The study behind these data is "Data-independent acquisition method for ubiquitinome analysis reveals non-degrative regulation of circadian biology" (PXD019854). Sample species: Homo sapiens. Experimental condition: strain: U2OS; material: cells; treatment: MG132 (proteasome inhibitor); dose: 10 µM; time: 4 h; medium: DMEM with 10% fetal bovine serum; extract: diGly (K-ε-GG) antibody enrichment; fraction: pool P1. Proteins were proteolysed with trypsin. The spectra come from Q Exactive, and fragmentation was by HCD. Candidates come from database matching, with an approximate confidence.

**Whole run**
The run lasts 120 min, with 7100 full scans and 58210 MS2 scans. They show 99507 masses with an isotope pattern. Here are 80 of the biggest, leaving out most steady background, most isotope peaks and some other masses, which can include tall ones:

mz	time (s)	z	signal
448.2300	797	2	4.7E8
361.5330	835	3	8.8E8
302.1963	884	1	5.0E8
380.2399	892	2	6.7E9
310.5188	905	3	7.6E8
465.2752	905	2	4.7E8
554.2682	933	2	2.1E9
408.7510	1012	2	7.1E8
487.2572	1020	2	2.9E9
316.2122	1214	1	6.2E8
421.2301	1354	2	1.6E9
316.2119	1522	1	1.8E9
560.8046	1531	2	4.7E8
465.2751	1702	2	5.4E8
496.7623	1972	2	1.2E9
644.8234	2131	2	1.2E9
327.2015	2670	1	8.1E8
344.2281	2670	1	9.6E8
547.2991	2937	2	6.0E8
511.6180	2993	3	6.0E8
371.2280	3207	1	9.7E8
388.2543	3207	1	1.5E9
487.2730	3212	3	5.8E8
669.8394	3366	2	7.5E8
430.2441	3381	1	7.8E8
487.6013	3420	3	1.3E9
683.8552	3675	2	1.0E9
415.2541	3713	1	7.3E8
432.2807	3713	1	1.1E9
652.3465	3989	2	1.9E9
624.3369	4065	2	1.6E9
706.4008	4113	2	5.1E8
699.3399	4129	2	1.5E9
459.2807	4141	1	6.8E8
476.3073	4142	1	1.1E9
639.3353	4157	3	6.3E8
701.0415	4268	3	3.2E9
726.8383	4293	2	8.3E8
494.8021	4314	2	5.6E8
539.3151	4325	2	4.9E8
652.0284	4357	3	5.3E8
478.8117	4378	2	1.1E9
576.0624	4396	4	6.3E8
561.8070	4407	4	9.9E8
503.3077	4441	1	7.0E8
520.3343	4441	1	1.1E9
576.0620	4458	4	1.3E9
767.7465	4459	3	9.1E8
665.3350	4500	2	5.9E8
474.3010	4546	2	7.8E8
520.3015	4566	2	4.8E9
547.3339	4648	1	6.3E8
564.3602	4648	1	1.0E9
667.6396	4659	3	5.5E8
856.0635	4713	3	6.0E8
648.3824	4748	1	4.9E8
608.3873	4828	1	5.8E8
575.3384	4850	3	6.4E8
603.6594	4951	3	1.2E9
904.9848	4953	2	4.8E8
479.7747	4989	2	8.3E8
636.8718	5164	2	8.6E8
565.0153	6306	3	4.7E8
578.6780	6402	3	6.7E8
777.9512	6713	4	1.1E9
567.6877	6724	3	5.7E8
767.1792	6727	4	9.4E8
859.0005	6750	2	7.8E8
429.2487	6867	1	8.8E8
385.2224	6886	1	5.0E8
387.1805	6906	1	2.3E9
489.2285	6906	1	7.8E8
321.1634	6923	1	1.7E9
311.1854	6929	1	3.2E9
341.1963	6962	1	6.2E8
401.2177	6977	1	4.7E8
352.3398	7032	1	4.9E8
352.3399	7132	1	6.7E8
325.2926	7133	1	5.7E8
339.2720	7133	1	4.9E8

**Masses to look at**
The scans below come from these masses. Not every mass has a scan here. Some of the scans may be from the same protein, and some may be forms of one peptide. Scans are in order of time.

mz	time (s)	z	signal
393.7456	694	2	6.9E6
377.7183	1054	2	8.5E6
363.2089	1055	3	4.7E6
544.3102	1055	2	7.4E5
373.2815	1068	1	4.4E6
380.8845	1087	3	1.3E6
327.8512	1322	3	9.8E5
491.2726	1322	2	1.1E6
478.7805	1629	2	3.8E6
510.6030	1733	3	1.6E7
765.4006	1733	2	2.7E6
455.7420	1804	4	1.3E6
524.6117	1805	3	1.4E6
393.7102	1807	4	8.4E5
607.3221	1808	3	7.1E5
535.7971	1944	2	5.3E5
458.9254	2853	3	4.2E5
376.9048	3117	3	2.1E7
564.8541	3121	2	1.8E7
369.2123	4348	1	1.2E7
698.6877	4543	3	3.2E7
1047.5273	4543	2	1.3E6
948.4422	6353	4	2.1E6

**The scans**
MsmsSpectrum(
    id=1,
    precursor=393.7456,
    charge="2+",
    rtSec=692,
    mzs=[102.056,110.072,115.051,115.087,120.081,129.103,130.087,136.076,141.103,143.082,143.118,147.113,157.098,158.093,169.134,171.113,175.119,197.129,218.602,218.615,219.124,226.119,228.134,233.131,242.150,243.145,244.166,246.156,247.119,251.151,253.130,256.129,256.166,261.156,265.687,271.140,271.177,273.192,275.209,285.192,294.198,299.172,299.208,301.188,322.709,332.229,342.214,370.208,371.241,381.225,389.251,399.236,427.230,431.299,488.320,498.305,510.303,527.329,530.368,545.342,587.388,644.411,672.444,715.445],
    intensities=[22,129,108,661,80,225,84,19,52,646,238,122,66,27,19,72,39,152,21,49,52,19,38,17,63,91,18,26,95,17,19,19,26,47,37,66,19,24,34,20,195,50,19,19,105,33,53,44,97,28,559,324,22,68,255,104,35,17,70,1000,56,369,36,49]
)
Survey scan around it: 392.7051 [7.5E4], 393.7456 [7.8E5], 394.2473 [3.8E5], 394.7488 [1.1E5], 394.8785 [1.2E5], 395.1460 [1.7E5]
Peak annotations:
115.087: a2
129.103: y1-H2O
130.087: y1-NH3
143.082: b2
143.118: internal AV-CO
147.113: y1
157.098: internal VG
171.113: internal AV
228.134: internal AVG
242.150: b3
256.166: internal VGV
271.177: a4
299.172: b4
322.709: y5++
342.214: internal VK[GG]
371.241: y2-H2O
389.251: y2
399.236: internal GVK[GG]
488.320: y3
498.305: internal VGVK[GG]
527.329: y4-H2O
545.342: y4
644.411: y5
715.445: y6
Proposed peptides:
* AAVGVK[GG]K | 99%

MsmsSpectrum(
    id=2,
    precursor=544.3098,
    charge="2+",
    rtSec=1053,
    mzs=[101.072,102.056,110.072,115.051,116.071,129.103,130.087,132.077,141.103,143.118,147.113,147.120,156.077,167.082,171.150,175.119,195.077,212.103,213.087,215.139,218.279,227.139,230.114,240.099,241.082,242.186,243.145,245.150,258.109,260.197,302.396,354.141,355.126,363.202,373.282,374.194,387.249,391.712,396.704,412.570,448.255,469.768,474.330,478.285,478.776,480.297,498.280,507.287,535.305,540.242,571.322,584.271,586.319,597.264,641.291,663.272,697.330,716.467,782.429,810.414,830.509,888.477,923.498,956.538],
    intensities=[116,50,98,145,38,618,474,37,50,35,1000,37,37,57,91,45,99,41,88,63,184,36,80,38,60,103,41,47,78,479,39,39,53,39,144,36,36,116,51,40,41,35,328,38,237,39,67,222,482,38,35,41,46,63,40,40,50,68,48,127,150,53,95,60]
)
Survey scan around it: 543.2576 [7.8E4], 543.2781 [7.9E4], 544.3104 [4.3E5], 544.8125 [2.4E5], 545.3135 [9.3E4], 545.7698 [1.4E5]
Peak annotations:
101.072: a1
102.056: immonium E
129.103: y1-H2O
130.087: y1-NH3
147.113: y1
215.139: internal TL
230.114: a2
240.099: b2-H2O
241.082: b2-NH3
242.186: y2-H2O
258.109: b2
260.197: y2
354.141: b3-H2O
355.126: b3-NH3
373.282: y3
474.330: y4
535.305: precursor-H2O++
571.322: internal NK[GG]TL
597.264: b4-NH3
697.330: b5-H2O
716.467: y5
810.414: b6-H2O
830.509: y6
923.498: b7-H2O
Proposed peptides:
* QENK[GG]TLLK | 99%

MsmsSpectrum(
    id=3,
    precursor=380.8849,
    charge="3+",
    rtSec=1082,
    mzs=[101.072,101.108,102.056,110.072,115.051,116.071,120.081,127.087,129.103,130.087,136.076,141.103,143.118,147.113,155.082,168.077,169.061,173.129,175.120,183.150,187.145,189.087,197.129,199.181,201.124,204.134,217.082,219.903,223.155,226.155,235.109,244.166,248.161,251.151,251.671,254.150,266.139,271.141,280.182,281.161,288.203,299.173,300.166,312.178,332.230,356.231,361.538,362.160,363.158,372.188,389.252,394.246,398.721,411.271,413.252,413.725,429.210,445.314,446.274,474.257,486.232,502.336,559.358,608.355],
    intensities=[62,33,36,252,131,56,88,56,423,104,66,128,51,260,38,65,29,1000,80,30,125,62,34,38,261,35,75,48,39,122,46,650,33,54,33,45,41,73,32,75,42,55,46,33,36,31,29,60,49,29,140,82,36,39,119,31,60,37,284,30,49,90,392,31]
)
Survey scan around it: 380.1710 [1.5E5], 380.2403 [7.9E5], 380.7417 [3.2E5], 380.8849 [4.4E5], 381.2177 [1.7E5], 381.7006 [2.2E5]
Peak annotations:
101.072: a1
101.108: immonium K
129.103: y1-H2O
130.087: y1-NH3
147.113: y1
168.077: b2-H2O
169.061: b2-NH3
226.155: y2-H2O
244.166: y2
281.161: b3-H2O
299.173: b3
394.246: b4-H2O
486.232: internal K[GG]QD
Proposed peptides:
* QGIIK[GG]QDPK | 45%

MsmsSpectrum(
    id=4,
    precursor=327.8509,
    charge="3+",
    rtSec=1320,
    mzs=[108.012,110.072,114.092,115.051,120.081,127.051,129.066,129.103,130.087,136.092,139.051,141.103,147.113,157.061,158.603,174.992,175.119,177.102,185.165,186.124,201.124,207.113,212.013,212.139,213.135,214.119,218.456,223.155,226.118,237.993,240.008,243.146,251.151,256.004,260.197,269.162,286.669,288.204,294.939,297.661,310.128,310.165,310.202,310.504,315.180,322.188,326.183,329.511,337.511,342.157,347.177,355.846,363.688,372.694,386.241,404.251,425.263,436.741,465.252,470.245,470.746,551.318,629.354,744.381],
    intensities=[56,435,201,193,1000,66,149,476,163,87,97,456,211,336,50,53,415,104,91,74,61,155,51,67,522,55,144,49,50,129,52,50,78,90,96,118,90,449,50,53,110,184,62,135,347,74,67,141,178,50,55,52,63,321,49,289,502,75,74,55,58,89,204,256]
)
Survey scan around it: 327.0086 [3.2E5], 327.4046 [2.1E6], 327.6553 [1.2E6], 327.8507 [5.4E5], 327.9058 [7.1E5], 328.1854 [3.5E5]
Peak annotations:
120.081: immonium F
129.103: y1-H2O
130.087: y1-NH3
147.113: y1
207.113: b3-H2O++
260.197: y2
326.183: b2-H2O
386.241: y4-H2O
404.251: y4
551.318: y5
Proposed peptides:
* K[GG]TSFGSLK | 99%

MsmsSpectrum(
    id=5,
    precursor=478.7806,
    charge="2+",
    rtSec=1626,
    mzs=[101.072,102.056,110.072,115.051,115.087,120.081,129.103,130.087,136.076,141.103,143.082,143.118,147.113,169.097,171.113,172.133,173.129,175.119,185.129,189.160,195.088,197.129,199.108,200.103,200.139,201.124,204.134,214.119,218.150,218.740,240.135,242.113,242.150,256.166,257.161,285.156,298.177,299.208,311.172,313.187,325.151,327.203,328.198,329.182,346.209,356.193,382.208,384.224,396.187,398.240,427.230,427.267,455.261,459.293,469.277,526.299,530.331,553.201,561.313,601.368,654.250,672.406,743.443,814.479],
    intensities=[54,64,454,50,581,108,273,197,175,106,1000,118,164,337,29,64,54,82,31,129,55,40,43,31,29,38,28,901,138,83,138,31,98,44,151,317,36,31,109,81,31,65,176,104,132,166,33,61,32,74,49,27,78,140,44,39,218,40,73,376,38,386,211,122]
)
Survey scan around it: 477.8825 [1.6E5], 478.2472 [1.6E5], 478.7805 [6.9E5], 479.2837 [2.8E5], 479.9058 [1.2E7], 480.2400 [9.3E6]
Peak annotations:
101.072: immonium Q
115.087: a2
129.103: y1-H2O
130.087: y1-NH3
143.082: b2
147.113: y1
185.129: internal AL
200.103: internal QA
200.139: y2-H2O
201.124: y2-NH3
214.119: b3
218.150: y2
242.150: internal LQ
256.166: internal AAL
257.161: a4
285.156: b4
313.187: internal ALQ
327.203: internal AAAL
328.198: y3-H2O
329.182: y3-NH3
346.209: y3
356.193: b5
384.224: internal AALQ
427.230: b6
459.293: y4
530.331: y5
601.368: y6
672.406: y7
743.443: y8
814.479: y9
Proposed peptides:
* AAAAAAALQAK | 99%

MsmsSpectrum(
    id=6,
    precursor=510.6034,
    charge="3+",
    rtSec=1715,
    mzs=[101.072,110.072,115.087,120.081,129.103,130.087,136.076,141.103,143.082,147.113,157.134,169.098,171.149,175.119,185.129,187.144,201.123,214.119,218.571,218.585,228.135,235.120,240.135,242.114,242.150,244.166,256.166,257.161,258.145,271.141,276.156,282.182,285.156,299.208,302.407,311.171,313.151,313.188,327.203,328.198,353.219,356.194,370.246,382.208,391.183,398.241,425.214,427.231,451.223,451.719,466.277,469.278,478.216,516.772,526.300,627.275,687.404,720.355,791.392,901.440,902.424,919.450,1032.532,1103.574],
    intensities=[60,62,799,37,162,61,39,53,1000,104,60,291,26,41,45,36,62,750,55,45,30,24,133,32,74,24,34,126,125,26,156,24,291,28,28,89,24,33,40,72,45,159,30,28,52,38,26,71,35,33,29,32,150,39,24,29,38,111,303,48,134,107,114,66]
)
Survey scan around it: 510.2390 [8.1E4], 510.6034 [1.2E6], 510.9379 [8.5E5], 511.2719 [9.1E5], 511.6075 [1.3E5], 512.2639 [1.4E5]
Relative to scan 5, this peptide measures about 573.24 Da heavier. Shared peaks include that scan's b2, b3, b4, b5, b6 and y1. Moved by the same mass: that scan's y2 to 791.392 (y6 here), y3 to 919.450 (y7 here), y4 to 1032.532 (y8 here), y5 to 1103.574 (y9 here).
Peak annotations:
101.072: immonium Q
115.087: a2
129.103: y1-H2O
130.087: y1-NH3
143.082: b2
147.113: y1
157.134: internal AL-CO
185.129: internal AL
214.119: b3
242.150: internal LQ
256.166: internal AAL
257.161: a4
258.145: y2-H2O
276.156: y2
285.156: b4
313.188: internal ALQ
327.203: internal AAAL
328.198: a5
356.194: b5
391.183: y3
427.231: b6
451.223: y7-H2O++
451.719: y7-NH3++
478.216: y4
516.772: y8++
720.355: y5
791.392: y6
901.440: y7-H2O
902.424: y7-NH3
919.450: y7
1032.532: y8
1103.574: y9
Proposed peptides:
* AAAAAAALQAK[GG]SDEK | 99%

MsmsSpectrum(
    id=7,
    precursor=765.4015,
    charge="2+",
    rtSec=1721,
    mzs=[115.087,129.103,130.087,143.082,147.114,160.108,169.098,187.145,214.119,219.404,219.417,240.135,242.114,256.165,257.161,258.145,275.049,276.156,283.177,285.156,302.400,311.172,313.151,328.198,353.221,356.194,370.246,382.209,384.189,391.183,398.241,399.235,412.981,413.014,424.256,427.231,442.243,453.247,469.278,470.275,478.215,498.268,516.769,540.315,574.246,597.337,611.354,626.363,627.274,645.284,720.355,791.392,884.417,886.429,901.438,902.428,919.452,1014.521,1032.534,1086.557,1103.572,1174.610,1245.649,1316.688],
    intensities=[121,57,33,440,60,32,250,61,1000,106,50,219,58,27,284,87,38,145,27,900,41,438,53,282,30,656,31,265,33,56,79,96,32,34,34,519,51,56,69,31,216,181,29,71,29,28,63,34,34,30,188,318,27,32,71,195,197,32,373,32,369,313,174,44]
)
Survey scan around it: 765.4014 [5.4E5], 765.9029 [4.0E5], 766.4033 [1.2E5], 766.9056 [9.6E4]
The same neutral mass as scan 6, at another charge and at about the same time. Shared peaks include scan 6's y3, y4, y5, y6, y7, y8, y8++ and y9.
Peak annotations:
115.087: a2
129.103: y1-H2O
130.087: y1-NH3
143.082: b2
147.114: y1
214.119: b3
256.165: internal AAL
257.161: a4
258.145: y2-H2O
276.156: y2
285.156: b4
328.198: a5
356.194: b5
391.183: y3
399.235: a6
427.231: b6
442.243: internal QAK[GG]
470.275: a7
478.215: y4
498.268: b7
516.769: y8++
574.246: internal K[GG]SDE
611.354: b8
720.355: y5
791.392: y6
901.438: y7-H2O
902.428: y7-NH3
919.452: y7
1014.521: y8-H2O
1032.534: y8
1103.572: y9
1174.610: y10
1245.649: y11
1316.688: y12
Proposed peptides:
* AAAAAAALQAK[GG]SDEK | 99%

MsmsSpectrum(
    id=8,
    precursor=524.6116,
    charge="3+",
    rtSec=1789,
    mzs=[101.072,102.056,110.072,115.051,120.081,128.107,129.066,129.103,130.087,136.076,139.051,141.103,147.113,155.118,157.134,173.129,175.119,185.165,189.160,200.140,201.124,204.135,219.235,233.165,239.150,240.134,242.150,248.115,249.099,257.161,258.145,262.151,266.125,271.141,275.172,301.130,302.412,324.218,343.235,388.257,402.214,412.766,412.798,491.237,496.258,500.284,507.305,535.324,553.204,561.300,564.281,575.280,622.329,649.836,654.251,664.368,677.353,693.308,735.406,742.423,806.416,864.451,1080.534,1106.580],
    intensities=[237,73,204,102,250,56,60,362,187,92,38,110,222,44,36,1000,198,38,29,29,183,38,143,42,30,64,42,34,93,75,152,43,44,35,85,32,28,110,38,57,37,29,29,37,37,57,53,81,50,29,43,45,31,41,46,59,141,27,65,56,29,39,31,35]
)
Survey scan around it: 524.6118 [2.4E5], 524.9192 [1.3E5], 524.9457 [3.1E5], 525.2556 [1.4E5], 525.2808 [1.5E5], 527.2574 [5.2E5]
Peak annotations:
101.072: immonium Q
102.056: immonium E
110.072: immonium H
120.081: immonium F
129.103: y1-H2O
130.087: y1-NH3
147.113: y1
173.129: a2
201.124: b2
242.150: internal LQ
257.161: y2-H2O
258.145: y2-NH3
266.125: internal QH
275.172: y2
388.257: y3
535.324: y4
622.329: y9++
664.368: y5
677.353: y10-H2O++
735.406: y6
864.451: y7
1106.580: y8
Proposed peptides:
* TVQHK[GG]EAEFLQK | 99%

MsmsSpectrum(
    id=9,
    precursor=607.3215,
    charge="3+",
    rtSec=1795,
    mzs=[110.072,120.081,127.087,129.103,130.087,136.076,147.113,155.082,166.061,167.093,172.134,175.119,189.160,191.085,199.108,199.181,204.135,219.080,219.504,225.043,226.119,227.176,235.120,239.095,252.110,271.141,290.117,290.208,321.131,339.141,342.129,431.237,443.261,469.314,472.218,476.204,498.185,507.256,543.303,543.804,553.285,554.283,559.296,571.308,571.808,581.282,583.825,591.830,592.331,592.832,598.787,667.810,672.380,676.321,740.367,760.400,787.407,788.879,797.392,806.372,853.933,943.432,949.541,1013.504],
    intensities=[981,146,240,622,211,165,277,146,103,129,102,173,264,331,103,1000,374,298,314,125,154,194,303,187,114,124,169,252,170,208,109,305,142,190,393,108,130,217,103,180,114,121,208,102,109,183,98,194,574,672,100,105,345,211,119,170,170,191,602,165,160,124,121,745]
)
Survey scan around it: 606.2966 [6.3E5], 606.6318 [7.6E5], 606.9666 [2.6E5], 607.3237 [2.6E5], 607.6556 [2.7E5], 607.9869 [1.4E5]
Peak annotations:
110.072: immonium H
175.119: y1
199.181: a2
227.176: b2
271.141: internal QAA
321.131: internal SNH-H2O
339.141: internal SNH
342.129: internal PED
431.237: y4
443.261: internal LK[GG]S
469.314: b3
507.256: y9++
559.296: y5
581.282: internal K[GG]SNH
667.810: y12-NH3++
672.380: y6
676.321: y12++
787.407: y7
788.879: y13-NH3++
797.392: y13++
853.933: y14++
1013.504: y9
Proposed peptides:
* LLK[GG]SNHPEDLQAANR | 99%

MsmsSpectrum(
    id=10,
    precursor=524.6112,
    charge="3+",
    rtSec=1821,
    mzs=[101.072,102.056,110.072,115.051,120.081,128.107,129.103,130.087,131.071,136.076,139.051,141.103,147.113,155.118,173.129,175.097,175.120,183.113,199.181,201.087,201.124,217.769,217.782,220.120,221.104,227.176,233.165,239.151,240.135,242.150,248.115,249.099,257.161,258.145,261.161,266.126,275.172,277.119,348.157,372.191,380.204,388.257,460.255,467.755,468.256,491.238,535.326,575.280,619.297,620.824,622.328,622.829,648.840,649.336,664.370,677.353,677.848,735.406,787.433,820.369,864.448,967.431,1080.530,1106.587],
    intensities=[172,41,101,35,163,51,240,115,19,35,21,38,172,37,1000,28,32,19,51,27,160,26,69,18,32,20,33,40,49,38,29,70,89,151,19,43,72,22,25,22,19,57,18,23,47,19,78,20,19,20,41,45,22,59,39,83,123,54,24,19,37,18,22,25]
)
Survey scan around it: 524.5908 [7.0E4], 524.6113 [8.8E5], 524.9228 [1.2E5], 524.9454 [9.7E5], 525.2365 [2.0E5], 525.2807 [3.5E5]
The same precursor as scan 8. Shared peaks include that scan's y2, y3, y4, y5, y6, y7, y8 and y9++.
Peak annotations:
101.072: immonium Q
102.056: immonium E
110.072: immonium H
120.081: immonium F
129.103: y1-H2O
130.087: y1-NH3
147.113: y1
173.129: a2
183.113: b2-H2O
201.087: internal EA
201.124: b2
233.165: internal FL-CO
242.150: internal LQ
257.161: y2-H2O
258.145: y2-NH3
261.161: internal FL
266.126: internal QH
275.172: y2
277.119: internal EF
348.157: internal AEF
372.191: internal K[GG]E
380.204: internal HK[GG]
388.257: y3
535.326: y4
622.328: y9++
622.829: y9++ M+1
649.336: b10++
664.370: y5
677.353: y10-H2O++
677.848: y10-NH3++
735.406: y6
864.448: y7
1106.587: y8
Proposed peptides:
* TVQHK[GG]EAEFLQK | 99%

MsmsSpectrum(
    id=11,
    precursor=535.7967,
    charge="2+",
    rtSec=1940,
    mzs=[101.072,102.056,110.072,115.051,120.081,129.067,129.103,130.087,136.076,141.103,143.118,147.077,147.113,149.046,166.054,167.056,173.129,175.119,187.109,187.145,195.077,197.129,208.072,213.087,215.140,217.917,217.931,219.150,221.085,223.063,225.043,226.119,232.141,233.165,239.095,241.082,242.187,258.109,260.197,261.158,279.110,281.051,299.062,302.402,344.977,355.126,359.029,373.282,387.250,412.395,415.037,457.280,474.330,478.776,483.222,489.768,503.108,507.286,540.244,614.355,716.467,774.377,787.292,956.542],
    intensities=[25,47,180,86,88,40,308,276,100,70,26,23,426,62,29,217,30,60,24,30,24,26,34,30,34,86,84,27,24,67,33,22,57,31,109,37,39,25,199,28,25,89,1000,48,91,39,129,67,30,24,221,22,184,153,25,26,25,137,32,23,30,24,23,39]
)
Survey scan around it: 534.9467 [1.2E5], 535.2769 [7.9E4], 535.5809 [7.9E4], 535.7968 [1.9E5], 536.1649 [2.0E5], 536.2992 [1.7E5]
Against scan 2, this peptide measures about 17.03 Da lighter. Recurring here: that scan's y1, y2, y3, y4 and y5. Shifted by that mass: scan 2's b2 to 241.082.
Peak annotations:
101.072: immonium Q
102.056: immonium E
129.103: y1-H2O
130.087: y1-NH3
147.113: y1
213.087: a2
241.082: b2
242.187: y2-H2O
260.197: y2
355.126: b3
373.282: y3
457.280: internal K[GG]TL
474.330: y4
716.467: y5
Proposed peptides:
* [Gln->pyro-Glu]-QENK[GG]TLLK | 99%

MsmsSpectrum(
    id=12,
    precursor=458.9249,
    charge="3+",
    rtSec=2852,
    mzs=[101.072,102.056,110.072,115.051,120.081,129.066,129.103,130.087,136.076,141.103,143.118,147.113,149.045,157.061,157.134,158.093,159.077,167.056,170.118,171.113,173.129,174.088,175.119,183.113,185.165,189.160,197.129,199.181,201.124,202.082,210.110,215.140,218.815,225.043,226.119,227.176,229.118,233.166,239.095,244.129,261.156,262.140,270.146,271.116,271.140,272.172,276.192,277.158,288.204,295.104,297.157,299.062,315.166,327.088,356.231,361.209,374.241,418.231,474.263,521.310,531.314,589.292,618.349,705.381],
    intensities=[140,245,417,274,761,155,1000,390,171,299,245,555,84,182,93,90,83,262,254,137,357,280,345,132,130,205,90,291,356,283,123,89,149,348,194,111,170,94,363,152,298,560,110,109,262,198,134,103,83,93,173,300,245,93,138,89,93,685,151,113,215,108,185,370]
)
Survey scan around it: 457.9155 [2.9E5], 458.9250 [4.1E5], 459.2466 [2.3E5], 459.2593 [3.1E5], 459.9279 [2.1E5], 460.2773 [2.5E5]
Peak annotations:
129.103: y1-H2O
130.087: y1-NH3
147.113: y1
174.088: a2
202.082: b2
244.129: y2-H2O
262.140: y2
297.157: b3-H2O
315.166: b3
361.209: y3
418.231: y4
474.263: y8++
531.314: y5
618.349: y6
705.381: y7
Proposed peptides:
* NSLLK[GG]SSIGVDK | 99%

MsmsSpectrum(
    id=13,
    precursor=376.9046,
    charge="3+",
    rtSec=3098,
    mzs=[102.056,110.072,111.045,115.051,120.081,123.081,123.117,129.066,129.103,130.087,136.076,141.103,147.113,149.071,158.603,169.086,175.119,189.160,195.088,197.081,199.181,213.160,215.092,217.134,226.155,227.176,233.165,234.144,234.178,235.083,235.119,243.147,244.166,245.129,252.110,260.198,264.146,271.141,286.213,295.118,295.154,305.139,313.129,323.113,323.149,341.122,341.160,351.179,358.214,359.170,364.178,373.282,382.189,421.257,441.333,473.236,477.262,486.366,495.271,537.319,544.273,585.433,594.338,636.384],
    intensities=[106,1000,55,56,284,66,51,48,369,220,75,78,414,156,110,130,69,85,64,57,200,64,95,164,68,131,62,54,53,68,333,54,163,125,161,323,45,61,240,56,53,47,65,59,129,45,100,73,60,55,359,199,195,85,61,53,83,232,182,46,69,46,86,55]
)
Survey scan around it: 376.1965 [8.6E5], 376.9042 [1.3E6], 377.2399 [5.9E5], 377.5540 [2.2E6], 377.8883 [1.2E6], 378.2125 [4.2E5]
Peak annotations:
102.056: immonium E
129.103: y1-H2O
130.087: y1-NH3
147.113: y1
260.198: y2
373.282: y3
473.236: b3
486.366: y4
544.273: b4
585.433: y5
Proposed peptides:
* TK[GG]EAVLLLK | 99%

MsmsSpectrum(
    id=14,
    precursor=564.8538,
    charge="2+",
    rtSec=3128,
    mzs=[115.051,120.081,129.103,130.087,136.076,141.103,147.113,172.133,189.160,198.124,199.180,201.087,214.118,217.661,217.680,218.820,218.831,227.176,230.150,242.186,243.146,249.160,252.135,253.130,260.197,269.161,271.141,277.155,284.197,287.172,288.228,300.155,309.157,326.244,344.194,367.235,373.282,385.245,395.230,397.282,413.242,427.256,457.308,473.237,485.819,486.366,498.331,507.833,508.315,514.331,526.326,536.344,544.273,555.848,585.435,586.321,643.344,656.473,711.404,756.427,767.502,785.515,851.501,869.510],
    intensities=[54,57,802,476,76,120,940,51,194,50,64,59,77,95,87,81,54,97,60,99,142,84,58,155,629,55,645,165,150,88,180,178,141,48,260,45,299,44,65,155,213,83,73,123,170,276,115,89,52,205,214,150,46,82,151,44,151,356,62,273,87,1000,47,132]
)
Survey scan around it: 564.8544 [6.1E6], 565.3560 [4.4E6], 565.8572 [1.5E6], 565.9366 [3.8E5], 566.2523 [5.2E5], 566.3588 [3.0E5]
The same neutral mass as scan 13, at another charge. The peaks in common include scan 13's b3, b4, y1, y2, y3, y4 and y5.
Peak annotations:
129.103: y1-H2O
130.087: y1-NH3
147.113: y1
199.180: internal LL-CO
201.087: internal EA
227.176: internal LL
242.186: y2-H2O
260.197: y2
284.197: internal AVL
300.155: internal EAV
326.244: internal VLL
344.194: b2
373.282: y3
397.282: internal AVLL
413.242: internal EAVL
473.237: b3
486.366: y4
514.331: y8++
544.273: b4
555.848: precursor-H2O++
585.435: y5
643.344: b5
656.473: y6
756.427: b6
767.502: y7-H2O
785.515: y7
851.501: b7-H2O
869.510: b7
Proposed peptides:
* TK[GG]EAVLLLK | 99%

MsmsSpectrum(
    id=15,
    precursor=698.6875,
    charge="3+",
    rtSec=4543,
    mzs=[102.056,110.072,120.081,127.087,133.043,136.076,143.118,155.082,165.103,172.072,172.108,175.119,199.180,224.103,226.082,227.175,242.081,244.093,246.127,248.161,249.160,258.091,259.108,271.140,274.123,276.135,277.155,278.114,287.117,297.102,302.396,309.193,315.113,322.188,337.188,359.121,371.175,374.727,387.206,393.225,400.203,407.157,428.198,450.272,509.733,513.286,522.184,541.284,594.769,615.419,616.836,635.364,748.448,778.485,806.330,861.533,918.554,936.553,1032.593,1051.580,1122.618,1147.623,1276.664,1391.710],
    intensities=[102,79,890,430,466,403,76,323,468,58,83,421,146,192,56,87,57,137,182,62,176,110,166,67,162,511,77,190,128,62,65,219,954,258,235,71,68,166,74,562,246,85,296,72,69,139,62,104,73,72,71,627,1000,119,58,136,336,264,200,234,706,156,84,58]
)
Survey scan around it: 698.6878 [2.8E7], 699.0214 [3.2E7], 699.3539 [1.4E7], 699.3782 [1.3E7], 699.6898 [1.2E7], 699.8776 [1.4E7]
Peak annotations:
102.056: immonium E
120.081: immonium F
127.087: a2
133.043: immonium C(cam)
136.076: immonium Y
155.082: b2
172.072: internal NG
175.119: y1
199.180: internal II-CO
226.082: internal NE-H2O
227.175: internal II
244.093: internal NE
246.127: internal C[Carbamidomethyl]I-CO
249.160: internal IY-CO
258.091: internal PC[Carbamidomethyl]
274.123: internal C[Carbamidomethyl]I
277.155: internal IY
278.114: internal YN
287.117: a3
297.102: b3-H2O
315.113: b3
322.188: y2
359.121: internal NED
371.175: internal PC[Carbamidomethyl]I
374.727: y5++
387.206: internal C[Carbamidomethyl]II
393.225: y3
400.203: a4
407.157: internal YNE
428.198: b4
513.286: a5
522.184: internal YNED
541.284: b5
635.364: y4
748.448: y5
861.533: y6
918.554: y7
1032.593: y8
1147.623: y9
1276.664: y10
Proposed peptides:
* GPC[Carbamidomethyl]IIYNEDNGIIK[GG]AFR | 99%
Looks chimeric with: FQADGTYTLIIR (2+, m/z 699.38): b2 276.135, y5 615.419, y6 778.485, y8 936.553, y9 1051.580, y10 1122.618

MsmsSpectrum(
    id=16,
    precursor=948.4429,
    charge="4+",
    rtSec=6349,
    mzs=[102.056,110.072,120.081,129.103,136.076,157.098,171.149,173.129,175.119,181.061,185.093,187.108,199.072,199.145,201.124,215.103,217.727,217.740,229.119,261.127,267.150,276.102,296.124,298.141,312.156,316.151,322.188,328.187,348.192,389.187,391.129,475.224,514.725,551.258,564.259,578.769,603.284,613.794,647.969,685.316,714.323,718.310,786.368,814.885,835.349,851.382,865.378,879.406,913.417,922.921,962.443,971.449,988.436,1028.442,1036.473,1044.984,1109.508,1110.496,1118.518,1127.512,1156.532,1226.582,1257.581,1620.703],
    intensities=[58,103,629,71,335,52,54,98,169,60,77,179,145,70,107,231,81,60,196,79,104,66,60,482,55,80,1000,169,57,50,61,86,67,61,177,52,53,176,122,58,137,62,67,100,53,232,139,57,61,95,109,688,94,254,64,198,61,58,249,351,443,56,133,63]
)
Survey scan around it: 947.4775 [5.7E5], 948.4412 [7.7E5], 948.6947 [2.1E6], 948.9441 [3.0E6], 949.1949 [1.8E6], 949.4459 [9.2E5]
Peak annotations:
102.056: immonium E
110.072: immonium H
120.081: immonium F
136.076: immonium Y
157.098: internal PS-CO
171.149: internal VV-CO
173.129: internal SI-CO
175.119: y1
185.093: internal PS
187.108: a2
199.145: internal VV
201.124: internal SI
215.103: b2
229.119: internal VE
261.127: internal LM[Oxidation]
276.102: internal M[Oxidation]Q
298.141: internal VES-H2O
316.151: internal VES
322.188: y2
328.187: b3
348.192: internal SIF
389.187: internal LM[Oxidation]Q
391.129: internal M[Oxidation]QD
475.224: b4
551.258: y4
578.769: y9++
603.284: b5
647.969: y17+++
714.323: y5
718.310: b6
786.368: y13++
814.885: y14++
851.382: y6
865.378: b7
879.406: y15++
922.921: y16++
962.443: y17-H2O++
971.449: y17++
988.436: y7
1028.442: b8
1036.473: y18-NH3++
1044.984: y18++
1109.508: b9-H2O
1118.518: y19++
1127.512: b9
1156.532: y9
1226.582: b10
1257.581: y10
Proposed peptides:
* DVLM[Oxidation]QDFYVVESIFFPSEGSNLTPAHHYNDFR | 99%

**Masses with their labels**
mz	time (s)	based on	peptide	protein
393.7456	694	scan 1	AAVGVK[GG]K	RPL4
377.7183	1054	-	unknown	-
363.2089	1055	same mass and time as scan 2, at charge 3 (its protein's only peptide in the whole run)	QENK[GG]TLLK	PAWR (rests on one peptide)
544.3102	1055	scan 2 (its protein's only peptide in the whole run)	QENK[GG]TLLK	PAWR (rests on one peptide)
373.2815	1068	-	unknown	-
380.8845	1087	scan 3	QGIIK[GG]QDPK (only a guess)	GGA2, if the peptide is right
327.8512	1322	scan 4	K[GG]TSFGSLK	NDUFV1
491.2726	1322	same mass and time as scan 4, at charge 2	K[GG]TSFGSLK	NDUFV1
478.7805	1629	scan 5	AAAAAAALQAK	RPL4
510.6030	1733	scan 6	AAAAAAALQAK[GG]SDEK	RPL4
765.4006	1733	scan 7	AAAAAAALQAK[GG]SDEK	RPL4
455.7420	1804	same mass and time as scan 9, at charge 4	LLK[GG]SNHPEDLQAANR	GGA2
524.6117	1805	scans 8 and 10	TVQHK[GG]EAEFLQK	PIP5K1A (or a close relative)
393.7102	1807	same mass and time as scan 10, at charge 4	TVQHK[GG]EAEFLQK	PIP5K1A (or a close relative)
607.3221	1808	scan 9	LLK[GG]SNHPEDLQAANR	GGA2
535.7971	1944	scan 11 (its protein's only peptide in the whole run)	[Gln->pyro-Glu]-QENK[GG]TLLK	PAWR (rests on one peptide)
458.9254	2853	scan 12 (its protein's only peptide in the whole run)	NSLLK[GG]SSIGVDK	TRPM6 (rests on one peptide)
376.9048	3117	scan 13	TK[GG]EAVLLLK	RPL4
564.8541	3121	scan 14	TK[GG]EAVLLLK	RPL4
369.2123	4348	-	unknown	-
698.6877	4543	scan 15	GPC[Carbamidomethyl]IIYNEDNGIIK[GG]AFR	RPL4
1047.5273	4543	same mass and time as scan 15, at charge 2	GPC[Carbamidomethyl]IIYNEDNGIIK[GG]AFR	RPL4
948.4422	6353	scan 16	DVLM[Oxidation]QDFYVVESIFFPSEGSNLTPAHHYNDFR	PIP5K1A

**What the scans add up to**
- Scans 1, 5, 6, 7, 13, 14 and 15: 5 peptides of Large ribosomal subunit protein uL4 (RPL4, P36578). These scans cover residues 164-172, 206-222, 354-368 and 385-391 of its 427 residues.
- Scans 8, 10 and 16: 2 peptides of Phosphatidylinositol 4-phosphate 5-kinase type-1 alpha (PIP5K1A, Q99755). These scans cover residues 107-138 and 195-206 of its 562 residues. 1 of the peptides could also come from a close relative.